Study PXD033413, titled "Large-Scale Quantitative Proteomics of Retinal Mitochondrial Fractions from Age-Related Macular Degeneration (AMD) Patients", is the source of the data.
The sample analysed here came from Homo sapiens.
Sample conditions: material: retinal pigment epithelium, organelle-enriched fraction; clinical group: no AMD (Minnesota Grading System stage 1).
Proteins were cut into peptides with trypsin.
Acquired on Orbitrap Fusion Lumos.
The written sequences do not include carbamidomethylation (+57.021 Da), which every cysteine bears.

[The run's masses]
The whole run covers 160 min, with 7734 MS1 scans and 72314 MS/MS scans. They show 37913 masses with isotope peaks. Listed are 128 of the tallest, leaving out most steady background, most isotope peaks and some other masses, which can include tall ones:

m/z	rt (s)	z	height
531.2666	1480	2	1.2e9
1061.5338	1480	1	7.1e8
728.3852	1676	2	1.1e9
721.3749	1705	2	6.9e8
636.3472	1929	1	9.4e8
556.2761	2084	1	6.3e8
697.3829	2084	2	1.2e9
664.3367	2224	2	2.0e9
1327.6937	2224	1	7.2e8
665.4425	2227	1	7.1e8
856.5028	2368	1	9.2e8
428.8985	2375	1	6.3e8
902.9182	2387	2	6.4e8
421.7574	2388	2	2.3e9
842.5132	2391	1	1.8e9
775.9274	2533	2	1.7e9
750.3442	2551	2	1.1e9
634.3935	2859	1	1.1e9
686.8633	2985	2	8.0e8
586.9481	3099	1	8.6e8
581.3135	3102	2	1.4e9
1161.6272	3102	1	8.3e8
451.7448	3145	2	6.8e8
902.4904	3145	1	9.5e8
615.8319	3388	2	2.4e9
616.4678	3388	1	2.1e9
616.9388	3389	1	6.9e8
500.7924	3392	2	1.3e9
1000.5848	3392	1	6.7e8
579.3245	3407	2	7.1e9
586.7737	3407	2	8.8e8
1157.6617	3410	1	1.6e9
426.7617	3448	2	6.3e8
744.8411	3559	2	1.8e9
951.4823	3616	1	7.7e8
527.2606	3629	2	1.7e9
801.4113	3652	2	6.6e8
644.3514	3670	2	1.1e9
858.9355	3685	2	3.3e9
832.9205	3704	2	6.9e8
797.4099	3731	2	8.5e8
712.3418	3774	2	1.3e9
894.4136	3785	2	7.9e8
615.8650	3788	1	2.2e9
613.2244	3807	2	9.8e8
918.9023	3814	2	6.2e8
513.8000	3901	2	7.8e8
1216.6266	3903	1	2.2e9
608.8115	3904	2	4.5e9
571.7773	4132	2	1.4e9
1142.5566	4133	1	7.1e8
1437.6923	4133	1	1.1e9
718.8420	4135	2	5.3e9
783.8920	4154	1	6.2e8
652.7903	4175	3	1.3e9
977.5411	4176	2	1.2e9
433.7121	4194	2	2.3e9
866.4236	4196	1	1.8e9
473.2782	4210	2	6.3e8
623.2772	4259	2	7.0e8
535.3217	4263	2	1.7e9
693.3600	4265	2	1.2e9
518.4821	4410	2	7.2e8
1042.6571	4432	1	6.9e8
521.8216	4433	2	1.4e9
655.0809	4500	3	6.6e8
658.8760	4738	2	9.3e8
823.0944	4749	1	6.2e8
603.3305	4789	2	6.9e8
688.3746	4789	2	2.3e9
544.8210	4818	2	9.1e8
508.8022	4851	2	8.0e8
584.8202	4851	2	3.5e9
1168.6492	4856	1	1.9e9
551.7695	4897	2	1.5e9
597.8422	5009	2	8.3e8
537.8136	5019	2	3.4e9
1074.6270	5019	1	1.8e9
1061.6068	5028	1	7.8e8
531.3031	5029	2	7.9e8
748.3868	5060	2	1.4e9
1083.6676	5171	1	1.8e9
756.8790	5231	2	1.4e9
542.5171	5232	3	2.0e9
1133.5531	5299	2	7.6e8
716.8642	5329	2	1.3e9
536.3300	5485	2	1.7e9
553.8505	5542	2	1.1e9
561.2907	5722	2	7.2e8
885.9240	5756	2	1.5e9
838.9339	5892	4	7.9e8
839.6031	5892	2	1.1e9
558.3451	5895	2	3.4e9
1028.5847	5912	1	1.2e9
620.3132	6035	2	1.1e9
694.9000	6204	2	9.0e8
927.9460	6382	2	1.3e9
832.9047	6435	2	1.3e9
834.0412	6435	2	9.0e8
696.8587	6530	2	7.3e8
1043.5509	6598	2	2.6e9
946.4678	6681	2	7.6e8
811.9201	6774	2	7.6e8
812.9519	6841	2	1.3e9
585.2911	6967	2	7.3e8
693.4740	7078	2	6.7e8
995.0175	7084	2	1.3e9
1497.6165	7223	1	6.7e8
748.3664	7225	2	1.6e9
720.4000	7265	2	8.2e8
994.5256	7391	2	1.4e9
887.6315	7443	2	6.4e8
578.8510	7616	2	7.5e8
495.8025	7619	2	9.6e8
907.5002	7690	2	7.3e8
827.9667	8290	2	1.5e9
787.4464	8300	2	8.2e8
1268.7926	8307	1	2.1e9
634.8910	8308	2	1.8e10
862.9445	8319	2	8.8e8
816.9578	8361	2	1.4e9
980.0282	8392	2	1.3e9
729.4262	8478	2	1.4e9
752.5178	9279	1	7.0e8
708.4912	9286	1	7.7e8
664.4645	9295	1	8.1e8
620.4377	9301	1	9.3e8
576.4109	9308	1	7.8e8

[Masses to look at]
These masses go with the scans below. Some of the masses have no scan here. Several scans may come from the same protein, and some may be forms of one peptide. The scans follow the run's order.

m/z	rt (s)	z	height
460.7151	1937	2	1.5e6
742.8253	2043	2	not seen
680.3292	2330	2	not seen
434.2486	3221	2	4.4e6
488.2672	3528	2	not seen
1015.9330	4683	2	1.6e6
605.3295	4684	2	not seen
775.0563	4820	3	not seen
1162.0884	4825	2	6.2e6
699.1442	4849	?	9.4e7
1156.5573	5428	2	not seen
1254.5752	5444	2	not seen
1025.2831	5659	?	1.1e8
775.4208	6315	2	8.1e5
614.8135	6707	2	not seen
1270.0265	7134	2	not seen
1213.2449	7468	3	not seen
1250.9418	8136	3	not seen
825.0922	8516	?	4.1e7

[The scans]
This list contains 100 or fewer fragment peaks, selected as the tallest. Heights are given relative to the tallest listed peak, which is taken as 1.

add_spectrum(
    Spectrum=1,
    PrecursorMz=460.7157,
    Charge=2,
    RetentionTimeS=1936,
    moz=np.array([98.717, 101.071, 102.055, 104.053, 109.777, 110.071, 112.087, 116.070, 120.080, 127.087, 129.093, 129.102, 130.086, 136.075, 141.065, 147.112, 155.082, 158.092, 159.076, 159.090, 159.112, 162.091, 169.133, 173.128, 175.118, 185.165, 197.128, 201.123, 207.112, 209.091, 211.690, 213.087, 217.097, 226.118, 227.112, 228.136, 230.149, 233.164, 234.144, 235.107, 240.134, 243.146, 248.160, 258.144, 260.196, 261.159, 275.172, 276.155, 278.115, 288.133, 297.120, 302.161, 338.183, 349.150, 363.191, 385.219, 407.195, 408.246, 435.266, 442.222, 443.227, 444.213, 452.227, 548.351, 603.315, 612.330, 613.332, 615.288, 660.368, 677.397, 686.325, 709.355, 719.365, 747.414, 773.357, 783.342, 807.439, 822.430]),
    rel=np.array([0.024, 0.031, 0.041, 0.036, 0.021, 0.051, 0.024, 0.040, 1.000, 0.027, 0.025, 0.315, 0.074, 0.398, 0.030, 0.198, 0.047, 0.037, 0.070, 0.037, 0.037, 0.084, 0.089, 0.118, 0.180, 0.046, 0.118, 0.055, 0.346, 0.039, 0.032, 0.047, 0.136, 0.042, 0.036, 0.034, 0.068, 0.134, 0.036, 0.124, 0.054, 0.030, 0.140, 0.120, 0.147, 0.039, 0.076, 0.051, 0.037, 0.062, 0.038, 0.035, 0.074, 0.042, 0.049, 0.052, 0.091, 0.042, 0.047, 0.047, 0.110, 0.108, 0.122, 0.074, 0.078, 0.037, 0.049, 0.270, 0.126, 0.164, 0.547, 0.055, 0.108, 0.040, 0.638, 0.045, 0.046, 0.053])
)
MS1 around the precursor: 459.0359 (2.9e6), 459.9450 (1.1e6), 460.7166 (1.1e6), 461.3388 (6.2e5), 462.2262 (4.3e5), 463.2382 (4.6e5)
Proposed peptide: FSAYNYR
Confidence in the match: 99%
From: LYR motif-containing protein 4 (LYRM4, Q9HD34)
Ion assignments:
ion	m/z
F immonium	120.080
y6	773.357
y5	686.325
Y immonium	136.075
a2	207.112
y4	615.288
y1	175.118
b2-H2O	217.097
b2	235.107
y3	452.227
y2	338.183
int. SA	159.076
b3-H2O	288.133
int. AYN	349.150
y1-NH3	158.092
int. YN	278.115
int. SA-H2O	141.065
R-NH3 immonium	112.087

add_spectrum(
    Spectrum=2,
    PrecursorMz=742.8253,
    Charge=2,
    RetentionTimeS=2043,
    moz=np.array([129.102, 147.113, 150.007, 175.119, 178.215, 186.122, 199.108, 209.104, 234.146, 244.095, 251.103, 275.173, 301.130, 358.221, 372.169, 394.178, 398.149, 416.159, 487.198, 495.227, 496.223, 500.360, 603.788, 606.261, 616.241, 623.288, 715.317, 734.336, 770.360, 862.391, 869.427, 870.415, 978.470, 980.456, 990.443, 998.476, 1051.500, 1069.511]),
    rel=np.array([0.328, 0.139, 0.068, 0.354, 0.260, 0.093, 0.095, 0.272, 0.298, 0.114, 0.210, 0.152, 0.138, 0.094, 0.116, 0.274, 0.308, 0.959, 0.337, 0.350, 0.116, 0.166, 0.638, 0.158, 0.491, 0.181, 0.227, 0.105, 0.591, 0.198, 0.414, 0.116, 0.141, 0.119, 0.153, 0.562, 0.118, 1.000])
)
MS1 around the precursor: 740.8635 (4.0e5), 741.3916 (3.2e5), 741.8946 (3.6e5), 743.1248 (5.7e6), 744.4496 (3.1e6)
Proposed peptide: DYHAEVFQTCSK
Confidence in the match: 99%
From: Enoyl-CoA hydratase domain-containing protein 3, mitochondrial (ECHDC3, Q96DC8)
Ion assignments:
ion	m/z
y9	1069.511
b3	416.159
y10++	603.788
y6	770.360
y8	998.476
b5	616.241
y7	869.427
y4	495.227
b4	487.198
y1-H2O	129.102
b3-H2O	398.149
y2	234.146
y3	394.178
int. HA	209.104
b6	715.317
a2	251.103
b7	862.391
y5	623.288
y5-NH3	606.261
b8	990.443
y1	147.113
int. YH	301.130
y8-H2O	980.456
y9-H2O	1051.500
int. YHA	372.169

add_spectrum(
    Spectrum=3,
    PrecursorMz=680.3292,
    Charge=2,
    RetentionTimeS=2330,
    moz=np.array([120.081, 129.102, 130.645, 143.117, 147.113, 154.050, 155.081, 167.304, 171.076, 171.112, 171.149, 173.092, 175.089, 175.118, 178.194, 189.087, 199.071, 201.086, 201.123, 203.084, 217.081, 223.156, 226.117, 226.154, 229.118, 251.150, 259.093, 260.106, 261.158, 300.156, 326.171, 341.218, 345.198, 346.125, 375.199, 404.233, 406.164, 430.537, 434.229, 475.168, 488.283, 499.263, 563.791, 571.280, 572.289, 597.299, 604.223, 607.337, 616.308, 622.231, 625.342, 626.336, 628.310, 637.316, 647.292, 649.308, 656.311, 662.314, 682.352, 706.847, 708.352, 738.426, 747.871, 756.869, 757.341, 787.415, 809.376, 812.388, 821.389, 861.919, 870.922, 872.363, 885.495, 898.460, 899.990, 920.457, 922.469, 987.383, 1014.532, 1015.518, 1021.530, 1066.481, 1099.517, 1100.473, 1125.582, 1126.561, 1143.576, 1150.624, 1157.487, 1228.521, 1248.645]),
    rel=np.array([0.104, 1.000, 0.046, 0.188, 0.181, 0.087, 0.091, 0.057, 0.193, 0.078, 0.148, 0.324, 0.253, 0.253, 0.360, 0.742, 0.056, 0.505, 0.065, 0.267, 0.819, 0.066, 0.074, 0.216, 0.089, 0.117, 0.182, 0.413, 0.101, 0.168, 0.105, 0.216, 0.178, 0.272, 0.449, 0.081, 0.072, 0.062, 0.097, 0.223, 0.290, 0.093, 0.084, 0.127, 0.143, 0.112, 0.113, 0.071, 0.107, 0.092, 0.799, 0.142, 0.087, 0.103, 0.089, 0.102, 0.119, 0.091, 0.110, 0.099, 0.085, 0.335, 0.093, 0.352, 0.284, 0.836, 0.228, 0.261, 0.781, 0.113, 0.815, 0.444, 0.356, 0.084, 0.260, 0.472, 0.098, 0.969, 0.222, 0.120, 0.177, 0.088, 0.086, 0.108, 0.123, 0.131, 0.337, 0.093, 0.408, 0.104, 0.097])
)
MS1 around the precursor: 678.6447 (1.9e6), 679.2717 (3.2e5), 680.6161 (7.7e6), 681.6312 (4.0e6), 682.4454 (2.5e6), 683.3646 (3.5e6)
Proposed peptide: SEEEFIHINNK
Confidence in the match: 99%
From: Lysine--tRNA ligase (KARS1, Q15046)
Ion assignments:
ion	m/z
y1-H2O	129.102
b2	217.081
y5	625.342
a2	189.087
y3	375.199
y7	885.495
y9	1143.576
y6	738.426
y4	488.283
b3	346.125
b4	475.168
y8	1014.532
y1	147.113
y9++	572.289
y9-NH3	1126.561
y9-H2O	1125.582
b5-H2O	604.223
F immonium	120.081
y2	261.158
y8-NH3++	499.263
b5	622.231
y10-NH3++	628.310
b9	1099.517
int. EEF	406.164
b2-H2O	199.071

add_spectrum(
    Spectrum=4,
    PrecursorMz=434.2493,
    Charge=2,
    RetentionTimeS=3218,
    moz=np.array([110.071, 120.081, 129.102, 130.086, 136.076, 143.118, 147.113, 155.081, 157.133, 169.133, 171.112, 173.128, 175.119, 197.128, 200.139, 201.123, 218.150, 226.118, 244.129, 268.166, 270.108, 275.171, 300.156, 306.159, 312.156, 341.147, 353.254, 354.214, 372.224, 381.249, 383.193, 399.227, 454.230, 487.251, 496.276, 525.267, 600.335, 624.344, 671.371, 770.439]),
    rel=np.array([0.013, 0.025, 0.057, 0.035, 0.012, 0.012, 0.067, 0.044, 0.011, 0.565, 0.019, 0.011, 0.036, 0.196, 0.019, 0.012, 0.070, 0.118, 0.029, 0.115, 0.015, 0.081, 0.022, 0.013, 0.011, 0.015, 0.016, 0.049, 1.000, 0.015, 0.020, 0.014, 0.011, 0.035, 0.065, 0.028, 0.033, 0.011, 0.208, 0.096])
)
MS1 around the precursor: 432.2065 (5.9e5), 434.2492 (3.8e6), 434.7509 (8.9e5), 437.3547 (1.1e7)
Proposed peptide: VPLQEGPK
Confidence in the match: 45%
Also possible: PVPVGDGVK (10%); another sequence or form (45%)
From: Tyrosine-protein phosphatase non-receptor type 12 (PTPN12, Q05209), if the peptide is right
Ion assignments (first sequence):
ion	m/z
a2	169.133
y6	671.371
b2	197.128
y1	147.113
y1-H2O	129.102
y1-NH3	130.086
int. PLQEG	525.267
b6	624.344

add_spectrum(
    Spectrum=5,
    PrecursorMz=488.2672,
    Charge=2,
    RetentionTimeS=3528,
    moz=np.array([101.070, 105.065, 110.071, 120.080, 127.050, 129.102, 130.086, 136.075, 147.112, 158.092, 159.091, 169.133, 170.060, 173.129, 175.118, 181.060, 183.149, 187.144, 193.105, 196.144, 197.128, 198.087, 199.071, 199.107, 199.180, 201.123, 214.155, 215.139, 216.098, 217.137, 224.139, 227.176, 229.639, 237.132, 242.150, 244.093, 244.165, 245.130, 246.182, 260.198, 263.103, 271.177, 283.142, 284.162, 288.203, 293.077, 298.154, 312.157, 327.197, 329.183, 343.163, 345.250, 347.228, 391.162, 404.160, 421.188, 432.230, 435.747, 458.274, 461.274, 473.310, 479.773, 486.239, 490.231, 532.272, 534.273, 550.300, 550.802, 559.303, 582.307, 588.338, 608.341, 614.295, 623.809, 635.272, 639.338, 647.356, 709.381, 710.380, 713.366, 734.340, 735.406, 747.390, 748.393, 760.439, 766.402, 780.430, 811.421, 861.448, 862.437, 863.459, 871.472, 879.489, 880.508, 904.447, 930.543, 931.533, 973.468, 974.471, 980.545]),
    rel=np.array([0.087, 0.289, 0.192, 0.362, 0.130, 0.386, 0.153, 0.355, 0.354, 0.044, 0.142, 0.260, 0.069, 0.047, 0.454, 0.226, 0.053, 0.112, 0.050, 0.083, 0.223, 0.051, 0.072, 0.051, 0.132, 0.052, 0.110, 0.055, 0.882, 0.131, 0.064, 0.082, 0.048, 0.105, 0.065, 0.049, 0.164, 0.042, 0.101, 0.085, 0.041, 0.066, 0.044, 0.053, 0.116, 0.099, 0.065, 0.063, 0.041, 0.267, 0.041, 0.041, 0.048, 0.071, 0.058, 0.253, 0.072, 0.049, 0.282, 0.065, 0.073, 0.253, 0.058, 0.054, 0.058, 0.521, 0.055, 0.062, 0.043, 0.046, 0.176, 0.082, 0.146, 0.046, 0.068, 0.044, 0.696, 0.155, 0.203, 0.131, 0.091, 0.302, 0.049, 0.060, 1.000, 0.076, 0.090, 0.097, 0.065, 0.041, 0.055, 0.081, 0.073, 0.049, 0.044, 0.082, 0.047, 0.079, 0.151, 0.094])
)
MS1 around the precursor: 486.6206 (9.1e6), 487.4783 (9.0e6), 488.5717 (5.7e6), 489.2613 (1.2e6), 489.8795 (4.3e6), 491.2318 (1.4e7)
Proposed peptide: SQLLIMDR
Confidence in the match: 99%
From: Syntaxin-binding protein 2 (STXBP2, Q15833)
Ion assignments:
ion	m/z
y6	760.439
b2	216.098
y5	647.356
y4	534.273
y1	175.118
b3	329.183
y3	421.188
Q immonium	101.070
y7-NH3	871.472
b2-NH3	199.071
b3-NH3	312.157
y3-NH3	404.160
b2-H2O	198.087
y7-H2O++	435.747
y1-NH3	158.092

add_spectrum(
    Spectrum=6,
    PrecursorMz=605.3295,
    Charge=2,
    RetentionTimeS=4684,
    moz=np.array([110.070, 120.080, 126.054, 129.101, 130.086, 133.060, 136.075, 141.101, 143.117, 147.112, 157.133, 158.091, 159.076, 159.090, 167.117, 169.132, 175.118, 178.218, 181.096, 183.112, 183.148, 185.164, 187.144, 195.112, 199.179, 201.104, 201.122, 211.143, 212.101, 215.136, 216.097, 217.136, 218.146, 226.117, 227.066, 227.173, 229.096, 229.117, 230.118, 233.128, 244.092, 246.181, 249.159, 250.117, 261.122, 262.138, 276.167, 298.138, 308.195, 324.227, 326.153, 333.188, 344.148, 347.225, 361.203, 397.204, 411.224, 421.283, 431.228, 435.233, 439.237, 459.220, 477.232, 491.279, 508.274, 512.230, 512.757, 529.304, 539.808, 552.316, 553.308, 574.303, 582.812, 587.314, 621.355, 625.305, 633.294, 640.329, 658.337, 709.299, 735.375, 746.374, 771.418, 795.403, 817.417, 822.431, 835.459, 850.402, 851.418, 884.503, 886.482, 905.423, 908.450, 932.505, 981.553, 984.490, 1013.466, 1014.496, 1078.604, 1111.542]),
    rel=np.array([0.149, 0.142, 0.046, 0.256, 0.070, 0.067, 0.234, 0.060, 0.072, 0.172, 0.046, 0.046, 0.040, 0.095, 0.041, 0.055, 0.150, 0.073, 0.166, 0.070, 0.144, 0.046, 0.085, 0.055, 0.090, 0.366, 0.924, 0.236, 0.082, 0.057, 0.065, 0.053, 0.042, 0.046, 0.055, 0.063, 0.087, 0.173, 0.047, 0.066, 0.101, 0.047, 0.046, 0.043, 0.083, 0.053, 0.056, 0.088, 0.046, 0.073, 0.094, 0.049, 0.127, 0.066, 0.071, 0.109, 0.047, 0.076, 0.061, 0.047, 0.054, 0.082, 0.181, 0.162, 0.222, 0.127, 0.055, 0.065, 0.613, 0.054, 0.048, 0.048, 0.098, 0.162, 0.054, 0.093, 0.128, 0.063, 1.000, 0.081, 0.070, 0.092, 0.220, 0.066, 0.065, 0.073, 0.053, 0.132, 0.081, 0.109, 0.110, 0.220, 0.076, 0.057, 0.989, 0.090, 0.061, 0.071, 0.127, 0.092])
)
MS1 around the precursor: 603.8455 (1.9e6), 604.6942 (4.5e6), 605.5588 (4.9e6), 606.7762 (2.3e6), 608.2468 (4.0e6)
Proposed peptide: MPPLIPAEVDK
Confidence in the match: 99%
From: Microtubule-actin cross-linking factor 1, isoforms 1/2/3/4/5 (MACF1, Q9UPN3)
Ion assignments:
ion	m/z
y6	658.337
y9	981.553
y10++	539.808
a2	201.104
y1-H2O	129.101
y7	771.418
y1	147.112
y9++	491.279
int. PAEVD	512.230
y10	1078.604
int. PAEV	397.204
y8	884.503
b3	326.153
int. PAE	298.138
b2	229.096
int. PLI	324.227
y3	361.203
y1-NH3	130.086
y6-H2O	640.329
int. PLIPAE	621.355
b4	439.237
b5	552.316
y2	262.138
int. PPL	308.195

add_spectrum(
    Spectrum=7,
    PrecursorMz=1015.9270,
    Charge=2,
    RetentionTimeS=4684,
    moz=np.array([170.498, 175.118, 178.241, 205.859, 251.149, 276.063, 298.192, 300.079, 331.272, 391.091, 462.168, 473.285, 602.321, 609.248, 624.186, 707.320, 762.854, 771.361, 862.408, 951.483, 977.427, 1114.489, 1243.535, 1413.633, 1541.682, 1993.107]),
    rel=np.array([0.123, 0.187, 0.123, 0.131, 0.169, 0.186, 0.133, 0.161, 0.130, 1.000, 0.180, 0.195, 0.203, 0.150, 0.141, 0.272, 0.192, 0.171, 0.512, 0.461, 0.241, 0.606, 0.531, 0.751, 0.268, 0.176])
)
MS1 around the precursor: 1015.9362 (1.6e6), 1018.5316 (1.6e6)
Proposed peptide: DCDVQGLEHDMEEINAR
Confidence in the match: 99%
From: Microtubule-actin cross-linking factor 1, isoforms 1/2/3/4/5 (MACF1, Q9UPN3)
Ion assignments:
ion	m/z
b3	391.091
y12	1413.633
y9	1114.489
y10	1243.535
y7	862.408
y12++	707.320
y13	1541.682
y8	977.427
y5	602.321
y4	473.285
y1	175.118
b2	276.063
y13++	771.361

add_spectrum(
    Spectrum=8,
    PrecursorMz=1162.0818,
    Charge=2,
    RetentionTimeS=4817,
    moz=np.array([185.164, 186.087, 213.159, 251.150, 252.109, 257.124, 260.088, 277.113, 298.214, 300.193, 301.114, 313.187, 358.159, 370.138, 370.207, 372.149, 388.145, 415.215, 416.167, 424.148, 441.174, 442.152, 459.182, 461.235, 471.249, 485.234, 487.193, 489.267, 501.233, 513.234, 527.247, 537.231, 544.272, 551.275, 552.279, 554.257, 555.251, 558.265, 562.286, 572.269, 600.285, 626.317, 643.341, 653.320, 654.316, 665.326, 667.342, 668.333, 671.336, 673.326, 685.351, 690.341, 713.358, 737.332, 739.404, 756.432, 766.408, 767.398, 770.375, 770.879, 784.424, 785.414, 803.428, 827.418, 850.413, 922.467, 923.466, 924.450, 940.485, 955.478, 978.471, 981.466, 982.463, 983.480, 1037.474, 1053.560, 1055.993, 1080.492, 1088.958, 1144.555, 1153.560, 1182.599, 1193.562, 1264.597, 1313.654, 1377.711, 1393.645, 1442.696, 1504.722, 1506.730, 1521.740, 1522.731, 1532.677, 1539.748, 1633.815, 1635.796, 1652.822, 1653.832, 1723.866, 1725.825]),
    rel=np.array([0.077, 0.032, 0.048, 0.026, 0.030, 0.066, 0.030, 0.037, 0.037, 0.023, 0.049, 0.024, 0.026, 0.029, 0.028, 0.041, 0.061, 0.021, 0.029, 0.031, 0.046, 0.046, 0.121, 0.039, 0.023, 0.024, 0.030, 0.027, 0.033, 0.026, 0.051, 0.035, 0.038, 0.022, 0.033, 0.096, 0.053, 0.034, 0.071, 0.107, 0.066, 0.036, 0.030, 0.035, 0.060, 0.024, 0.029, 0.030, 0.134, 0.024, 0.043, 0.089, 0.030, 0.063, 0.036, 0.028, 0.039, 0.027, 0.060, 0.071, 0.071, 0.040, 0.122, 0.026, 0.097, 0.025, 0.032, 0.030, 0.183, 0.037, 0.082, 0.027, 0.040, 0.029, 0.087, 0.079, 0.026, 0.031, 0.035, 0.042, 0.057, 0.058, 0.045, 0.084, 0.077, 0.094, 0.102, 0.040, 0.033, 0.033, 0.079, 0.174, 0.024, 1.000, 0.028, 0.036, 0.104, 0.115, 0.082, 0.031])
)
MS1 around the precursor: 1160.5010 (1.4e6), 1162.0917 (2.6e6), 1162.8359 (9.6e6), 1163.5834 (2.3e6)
Proposed peptide: LVSDGQALPEMEIHLQTNAEK
Confidence in the match: 99%
From: Heat shock protein 75 kDa, mitochondrial (TRAP1, Q12931)
Ion assignments:
ion	m/z
y13	1539.748
y8	940.485
y13-NH3	1522.731
b7	671.336
y7	803.428
y14 isotope	1653.832
y14	1652.822
y6	690.341
y15	1723.866
y13-H2O	1521.740
y9	1053.560
y11	1313.654
a2	185.164
b8	784.424
y5	562.286
y13++ isotope	770.879
int. GQA	257.124
int. PEMEIH	737.332
int. SDGQ	388.145
b7-NH3	654.316
y13++	770.375
y10	1182.599
parent-NH3++	1153.560
int. DGQ	301.114
b2	213.159
int. DGQA	372.149
y12	1442.696
y7-H2O	785.414
b8-H2O	766.408
y4	461.235
y5-H2O	544.272
y14-NH3	1635.796
b7-H2O	653.320
int. GQ	186.087
y8-NH3	923.466
a7	643.341
int. SDG	260.088
b15	1633.815
int. GQAL	370.207
b8-NH3	767.398
int. IH	251.150
y19++	1055.993
y8-H2O	922.467
int. QAL	313.187
y6-NH3	673.326
b3	300.193
b4	415.215

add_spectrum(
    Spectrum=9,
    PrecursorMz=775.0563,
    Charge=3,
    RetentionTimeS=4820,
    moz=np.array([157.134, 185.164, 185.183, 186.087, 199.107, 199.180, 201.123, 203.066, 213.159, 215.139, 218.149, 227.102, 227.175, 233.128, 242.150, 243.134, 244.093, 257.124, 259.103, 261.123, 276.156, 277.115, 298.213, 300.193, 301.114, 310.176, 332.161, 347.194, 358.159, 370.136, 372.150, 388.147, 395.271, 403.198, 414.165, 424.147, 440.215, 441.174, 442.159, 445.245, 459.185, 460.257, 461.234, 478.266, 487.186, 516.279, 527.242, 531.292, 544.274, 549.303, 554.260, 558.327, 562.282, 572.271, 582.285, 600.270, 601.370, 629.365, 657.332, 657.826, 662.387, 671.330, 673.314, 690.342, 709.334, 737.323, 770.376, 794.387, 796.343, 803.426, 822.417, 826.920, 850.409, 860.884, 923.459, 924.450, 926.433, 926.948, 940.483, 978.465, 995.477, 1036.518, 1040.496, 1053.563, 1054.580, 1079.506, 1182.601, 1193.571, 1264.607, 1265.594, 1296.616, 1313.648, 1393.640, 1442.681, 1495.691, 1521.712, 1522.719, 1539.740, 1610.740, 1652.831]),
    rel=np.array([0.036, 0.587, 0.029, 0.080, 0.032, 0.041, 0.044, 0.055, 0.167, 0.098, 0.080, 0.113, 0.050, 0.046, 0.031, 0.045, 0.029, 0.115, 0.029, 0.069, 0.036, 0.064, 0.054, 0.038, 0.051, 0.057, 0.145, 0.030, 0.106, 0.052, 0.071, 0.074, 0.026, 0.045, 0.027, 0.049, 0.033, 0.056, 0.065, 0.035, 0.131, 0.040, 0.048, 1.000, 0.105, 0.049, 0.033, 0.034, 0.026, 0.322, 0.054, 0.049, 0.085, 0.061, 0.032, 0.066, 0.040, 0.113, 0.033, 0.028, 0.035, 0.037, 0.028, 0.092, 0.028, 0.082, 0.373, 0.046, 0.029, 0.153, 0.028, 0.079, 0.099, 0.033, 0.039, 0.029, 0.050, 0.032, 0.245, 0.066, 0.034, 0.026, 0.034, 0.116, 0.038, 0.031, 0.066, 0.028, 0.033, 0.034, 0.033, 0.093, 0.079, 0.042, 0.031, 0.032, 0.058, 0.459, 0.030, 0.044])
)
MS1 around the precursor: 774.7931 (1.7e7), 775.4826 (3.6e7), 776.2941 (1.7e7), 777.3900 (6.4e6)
The same neutral mass as scan 8, in a different charge state and at about the same time. Shared peaks include scan 8's y8, y9, y10, y11, y12, y13, y13++ and y14.
Proposed peptide: LVSDGQALPEMEIHLQTNAEK
Confidence in the match: 99%
From: Heat shock protein 75 kDa, mitochondrial (TRAP1, Q12931)
Ion assignments:
ion	m/z
a2	185.164
y13	1539.740
y13++	770.376
y8	940.483
b2	213.159
y7	803.426
y9	1053.563
int. GQA	257.124
int. PEME	487.186
y11	1313.648
y6	690.342
y5	562.282
int. PEMEIH	737.323
y14++	826.920
int. SDGQ	388.147
int. DGQA	372.150
y10	1182.601
int. PEMEI	600.270
y13-NH3	1522.719
int. DGQ	301.114
y4	461.234
y14	1652.831
y12	1442.681
y8-NH3	923.459
b3	300.193
b7	671.330
y2	276.156
y11-NH3	1296.616
y11++	657.332
b6-H2O	582.285
y3	347.194
y6-NH3	673.314
y5-H2O	544.274

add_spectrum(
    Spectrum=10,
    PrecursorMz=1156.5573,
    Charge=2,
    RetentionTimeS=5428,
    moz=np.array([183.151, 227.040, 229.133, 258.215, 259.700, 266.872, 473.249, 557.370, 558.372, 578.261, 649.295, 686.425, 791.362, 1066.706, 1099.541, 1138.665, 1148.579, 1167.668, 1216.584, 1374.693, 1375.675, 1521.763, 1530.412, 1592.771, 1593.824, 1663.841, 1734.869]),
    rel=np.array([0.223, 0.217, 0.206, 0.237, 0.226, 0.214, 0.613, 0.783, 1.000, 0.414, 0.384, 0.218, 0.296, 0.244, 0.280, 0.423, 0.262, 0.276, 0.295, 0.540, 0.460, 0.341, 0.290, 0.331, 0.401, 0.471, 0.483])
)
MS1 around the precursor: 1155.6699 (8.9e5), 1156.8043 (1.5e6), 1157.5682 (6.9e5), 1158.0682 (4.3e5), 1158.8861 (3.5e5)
Proposed peptide: DPDIHAAAFGTCLAASVAAPGSGR
Confidence in the match: 90%
From: Plexin-B2 (PLXNB2, O15031)
Ion assignments:
ion	m/z
y5	473.249
y15	1374.693
y19	1734.869
y18	1663.841
b5	578.261
b6	649.295
y16	1521.763
y17	1592.771
b8	791.362

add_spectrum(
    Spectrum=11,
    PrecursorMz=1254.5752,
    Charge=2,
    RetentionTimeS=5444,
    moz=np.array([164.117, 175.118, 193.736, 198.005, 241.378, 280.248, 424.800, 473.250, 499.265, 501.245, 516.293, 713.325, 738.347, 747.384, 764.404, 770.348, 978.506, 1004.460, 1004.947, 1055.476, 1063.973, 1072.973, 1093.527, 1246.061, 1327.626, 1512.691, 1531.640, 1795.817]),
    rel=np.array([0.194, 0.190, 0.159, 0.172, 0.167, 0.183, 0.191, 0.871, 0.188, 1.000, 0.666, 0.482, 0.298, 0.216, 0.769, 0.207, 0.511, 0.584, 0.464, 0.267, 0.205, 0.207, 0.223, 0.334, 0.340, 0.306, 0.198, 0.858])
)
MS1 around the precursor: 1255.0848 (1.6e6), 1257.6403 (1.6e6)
Proposed peptide: VTYHPDGPEGQAYDVDFTPPFR
Confidence in the match: 99%
From: Lysine--tRNA ligase (KARS1, Q15046)
Ion assignments:
ion	m/z
b4	501.245
a4	473.250
y16	1795.817
y6	764.404
y4	516.293
y18++	1004.460
y8	978.506
b6	713.325
y11	1327.626
parent-NH3++	1246.061
y13	1512.691
y9	1093.527
y6-NH3	747.384
y19++	1072.973
b7	770.348
y19-H2O++	1063.973
y1	175.118
y4-NH3	499.265

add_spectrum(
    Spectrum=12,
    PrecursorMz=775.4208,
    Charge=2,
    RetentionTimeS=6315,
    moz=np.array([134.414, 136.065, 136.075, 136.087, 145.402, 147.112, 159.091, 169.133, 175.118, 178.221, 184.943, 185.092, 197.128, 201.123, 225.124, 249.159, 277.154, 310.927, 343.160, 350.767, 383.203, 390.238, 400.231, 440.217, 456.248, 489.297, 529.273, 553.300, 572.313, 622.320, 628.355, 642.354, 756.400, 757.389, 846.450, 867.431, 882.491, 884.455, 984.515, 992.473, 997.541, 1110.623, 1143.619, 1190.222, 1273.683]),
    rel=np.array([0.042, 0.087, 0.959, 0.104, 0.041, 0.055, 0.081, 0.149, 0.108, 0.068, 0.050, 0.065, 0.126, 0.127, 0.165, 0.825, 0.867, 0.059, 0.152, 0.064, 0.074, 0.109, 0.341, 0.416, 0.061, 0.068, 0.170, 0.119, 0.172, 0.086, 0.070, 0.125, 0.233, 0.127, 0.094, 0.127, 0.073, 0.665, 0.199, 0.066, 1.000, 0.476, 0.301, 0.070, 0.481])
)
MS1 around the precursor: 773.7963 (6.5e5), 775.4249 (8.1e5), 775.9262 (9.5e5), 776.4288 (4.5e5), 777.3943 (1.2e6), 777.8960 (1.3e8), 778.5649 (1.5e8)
Proposed peptide: YLYIIQNLEGPAR
Confidence in the match: 99%
From: Solute carrier family 2, facilitated glucose transporter member 4 (SLC2A4, P14672)
Ion assignments:
ion	m/z
y9	997.541
Y immonium	136.075
b2	277.154
a2	249.159
y8	884.455
y11	1273.683
y10	1110.623
b3	440.217
y4	400.231
y7	756.400
y5	529.273
y8-NH3	867.431
y6	642.354
b4	553.300
int. LYI	390.238
y1	175.118
y4-NH3	383.203

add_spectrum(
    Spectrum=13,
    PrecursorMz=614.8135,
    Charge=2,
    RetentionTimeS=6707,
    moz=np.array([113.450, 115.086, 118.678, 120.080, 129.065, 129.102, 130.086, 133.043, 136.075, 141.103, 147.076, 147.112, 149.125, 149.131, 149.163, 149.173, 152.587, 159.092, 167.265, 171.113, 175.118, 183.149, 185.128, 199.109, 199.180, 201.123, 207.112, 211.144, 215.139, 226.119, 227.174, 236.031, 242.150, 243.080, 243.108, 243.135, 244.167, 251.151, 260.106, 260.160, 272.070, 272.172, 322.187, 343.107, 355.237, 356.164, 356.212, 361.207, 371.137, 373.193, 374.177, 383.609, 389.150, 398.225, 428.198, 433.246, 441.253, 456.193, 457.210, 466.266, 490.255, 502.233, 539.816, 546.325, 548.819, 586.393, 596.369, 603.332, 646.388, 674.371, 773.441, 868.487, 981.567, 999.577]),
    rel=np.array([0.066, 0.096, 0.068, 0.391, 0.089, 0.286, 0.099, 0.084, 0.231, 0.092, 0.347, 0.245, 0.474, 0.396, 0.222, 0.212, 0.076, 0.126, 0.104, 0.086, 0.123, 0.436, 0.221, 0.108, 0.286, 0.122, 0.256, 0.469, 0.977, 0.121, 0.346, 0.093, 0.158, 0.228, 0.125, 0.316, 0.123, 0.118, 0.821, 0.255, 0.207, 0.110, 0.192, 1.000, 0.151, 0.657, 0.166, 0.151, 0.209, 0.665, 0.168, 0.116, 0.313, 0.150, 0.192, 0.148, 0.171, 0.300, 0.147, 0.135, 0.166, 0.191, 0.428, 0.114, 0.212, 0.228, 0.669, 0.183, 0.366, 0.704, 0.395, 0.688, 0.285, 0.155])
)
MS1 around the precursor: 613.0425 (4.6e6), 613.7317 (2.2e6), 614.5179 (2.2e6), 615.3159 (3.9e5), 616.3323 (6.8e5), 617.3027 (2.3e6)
Proposed peptide: (-17.03)-QCALVALEDVK
Confidence in the match: 99%
From: 6-phosphofructo-2-kinase/fructose-2,6-bisphosphatase 2 (PFKFB2, O60825)
Ion assignments:
ion	m/z
b3	343.107
y6	674.371
y7	773.441
b4	456.193
y1-H2O	129.102
y1	147.112
b2	272.070
a4	428.198
y5	603.332
y4	490.255
y3	361.207
y1-NH3	130.086
C(cam) immonium	133.043

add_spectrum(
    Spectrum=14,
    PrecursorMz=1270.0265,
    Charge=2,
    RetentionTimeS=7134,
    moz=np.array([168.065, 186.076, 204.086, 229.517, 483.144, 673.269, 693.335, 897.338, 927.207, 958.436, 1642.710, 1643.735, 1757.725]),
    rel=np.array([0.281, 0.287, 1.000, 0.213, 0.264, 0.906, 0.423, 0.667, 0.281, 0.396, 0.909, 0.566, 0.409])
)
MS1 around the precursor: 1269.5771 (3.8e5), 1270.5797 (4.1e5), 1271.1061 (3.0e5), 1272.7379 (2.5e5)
Proposed peptide: HDDDWIDPTDMLNYDAASGTMR
Confidence in the match: 60%
Also possible: another sequence or form (40%)
From: Chloride channel CLIC-like protein 1 (CLCC1, Q96S66), if the peptide is right
Ion assignments:
ion	m/z
y15	1642.710
b7	897.338
y7	693.335
y16	1757.725
b4	483.144

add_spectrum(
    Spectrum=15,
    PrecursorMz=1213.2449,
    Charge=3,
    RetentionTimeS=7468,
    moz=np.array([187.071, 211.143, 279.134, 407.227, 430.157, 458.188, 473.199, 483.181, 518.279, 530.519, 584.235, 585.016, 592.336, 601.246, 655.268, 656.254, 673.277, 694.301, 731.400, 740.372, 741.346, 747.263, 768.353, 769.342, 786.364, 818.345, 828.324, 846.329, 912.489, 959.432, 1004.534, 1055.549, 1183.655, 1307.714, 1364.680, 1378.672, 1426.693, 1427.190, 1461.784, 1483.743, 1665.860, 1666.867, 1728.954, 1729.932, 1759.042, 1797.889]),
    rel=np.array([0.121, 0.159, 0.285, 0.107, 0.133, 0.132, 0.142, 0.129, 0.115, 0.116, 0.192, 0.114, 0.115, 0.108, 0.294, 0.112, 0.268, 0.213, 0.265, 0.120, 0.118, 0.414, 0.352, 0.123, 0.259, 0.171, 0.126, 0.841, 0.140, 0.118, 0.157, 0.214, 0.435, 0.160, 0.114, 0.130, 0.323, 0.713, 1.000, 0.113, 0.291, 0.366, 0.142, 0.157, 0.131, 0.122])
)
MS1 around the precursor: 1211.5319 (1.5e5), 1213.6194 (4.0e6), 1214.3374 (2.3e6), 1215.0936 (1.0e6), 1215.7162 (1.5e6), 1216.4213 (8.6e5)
Proposed peptide: ATEGGGEALPSGSECEVPLMGFPGPGLQSPLHAKPY
Confidence in the match: 90%
From: Vasorin (VASN, Q6EMK4)
Ion assignments:
ion	m/z
y14	1461.784
y27++ isotope	1427.190
y16 isotope	1666.867
b9-H2O	768.353
y27++	1426.693
b8-H2O	655.268
y16	1665.860
y2	279.134
b8	673.277
y14++	731.400
b9	786.364
b7-H2O	584.235
y12	1307.714
b6	473.199
y8	912.489
int. PSGSE	458.188
y3	407.227

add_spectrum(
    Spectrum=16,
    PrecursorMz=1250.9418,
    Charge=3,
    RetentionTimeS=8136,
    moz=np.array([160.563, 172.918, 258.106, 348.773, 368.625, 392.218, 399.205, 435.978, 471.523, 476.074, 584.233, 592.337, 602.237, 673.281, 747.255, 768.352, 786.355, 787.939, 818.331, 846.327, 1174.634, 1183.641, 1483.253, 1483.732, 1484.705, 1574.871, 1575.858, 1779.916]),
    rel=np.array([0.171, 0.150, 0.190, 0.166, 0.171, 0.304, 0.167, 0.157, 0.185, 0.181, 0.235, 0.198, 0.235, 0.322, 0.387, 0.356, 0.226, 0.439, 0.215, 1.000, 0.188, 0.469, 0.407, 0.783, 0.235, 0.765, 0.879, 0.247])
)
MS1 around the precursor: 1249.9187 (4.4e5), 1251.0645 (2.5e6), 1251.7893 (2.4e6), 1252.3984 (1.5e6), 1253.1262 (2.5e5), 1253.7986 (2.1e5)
Compared with scan 15, this peptide measures about 113.09 Da heavier. The peaks in common include scan 15's b8 and b9. Shifted by that mass, divided by the ion's charge: scan 15's y2 to 392.218 (y3 here), y14 to 1574.871 (y15 here), y14++ to 787.939 (y15++ here), y27++ to 1483.253 (y28++ here).
Proposed peptide: ATEGGGEALPSGSECEVPLMGFPGPGLQSPLHAKPYI
Confidence in the match: 60%
Also possible: another sequence or form (40%)
From: Vasorin (VASN, Q6EMK4), if the peptide is right
Ion assignments:
ion	m/z
y15	1574.871
y15++	787.939
y28++	1483.253
b9-H2O	768.352
b8	673.281
y3	392.218
b7	602.237
b7-H2O	584.233
b9	786.355
y22++	1174.634
int. PLMG	399.205

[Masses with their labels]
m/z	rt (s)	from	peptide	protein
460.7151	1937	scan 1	FSAYNYR	LYRM4
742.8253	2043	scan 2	DYHAEVFQTCSK	ECHDC3
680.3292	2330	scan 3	SEEEFIHINNK	KARS1
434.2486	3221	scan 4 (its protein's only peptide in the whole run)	VPLQEGPK (only a guess)	PTPN12, if the peptide is right (rests on one peptide)
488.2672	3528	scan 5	SQLLIMDR	STXBP2
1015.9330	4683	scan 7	DCDVQGLEHDMEEINAR	MACF1
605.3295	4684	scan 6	MPPLIPAEVDK	MACF1
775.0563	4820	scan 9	LVSDGQALPEMEIHLQTNAEK	TRAP1
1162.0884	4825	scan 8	LVSDGQALPEMEIHLQTNAEK	TRAP1
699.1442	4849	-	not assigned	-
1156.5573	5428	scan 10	DPDIHAAAFGTCLAASVAAPGSGR	PLXNB2
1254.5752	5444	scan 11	VTYHPDGPEGQAYDVDFTPPFR	KARS1
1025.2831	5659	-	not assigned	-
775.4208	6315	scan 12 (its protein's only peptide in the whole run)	YLYIIQNLEGPAR	SLC2A4 (rests on one peptide)
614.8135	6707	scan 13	(-17.03)-QCALVALEDVK	PFKFB2
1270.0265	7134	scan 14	HDDDWIDPTDMLNYDAASGTMR (uncertain)	CLCC1, if the peptide is right
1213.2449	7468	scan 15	ATEGGGEALPSGSECEVPLMGFPGPGLQSPLHAKPY	VASN
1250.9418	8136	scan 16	ATEGGGEALPSGSECEVPLMGFPGPGLQSPLHAKPYI (uncertain)	VASN, if the peptide is right
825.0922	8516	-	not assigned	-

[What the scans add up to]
- Scans 3 and 11: 2 peptides of Lysine--tRNA ligase (KARS1, Q15046). These scans cover residues 165-175 and 371-392 of its 597 residues.
- Scans 6 and 7: 2 peptides of Microtubule-actin cross-linking factor 1, isoforms 1/2/3/4/5 (MACF1, Q9UPN3). These scans cover residues 5308-5324 and 5916-5926 of its 7388 residues.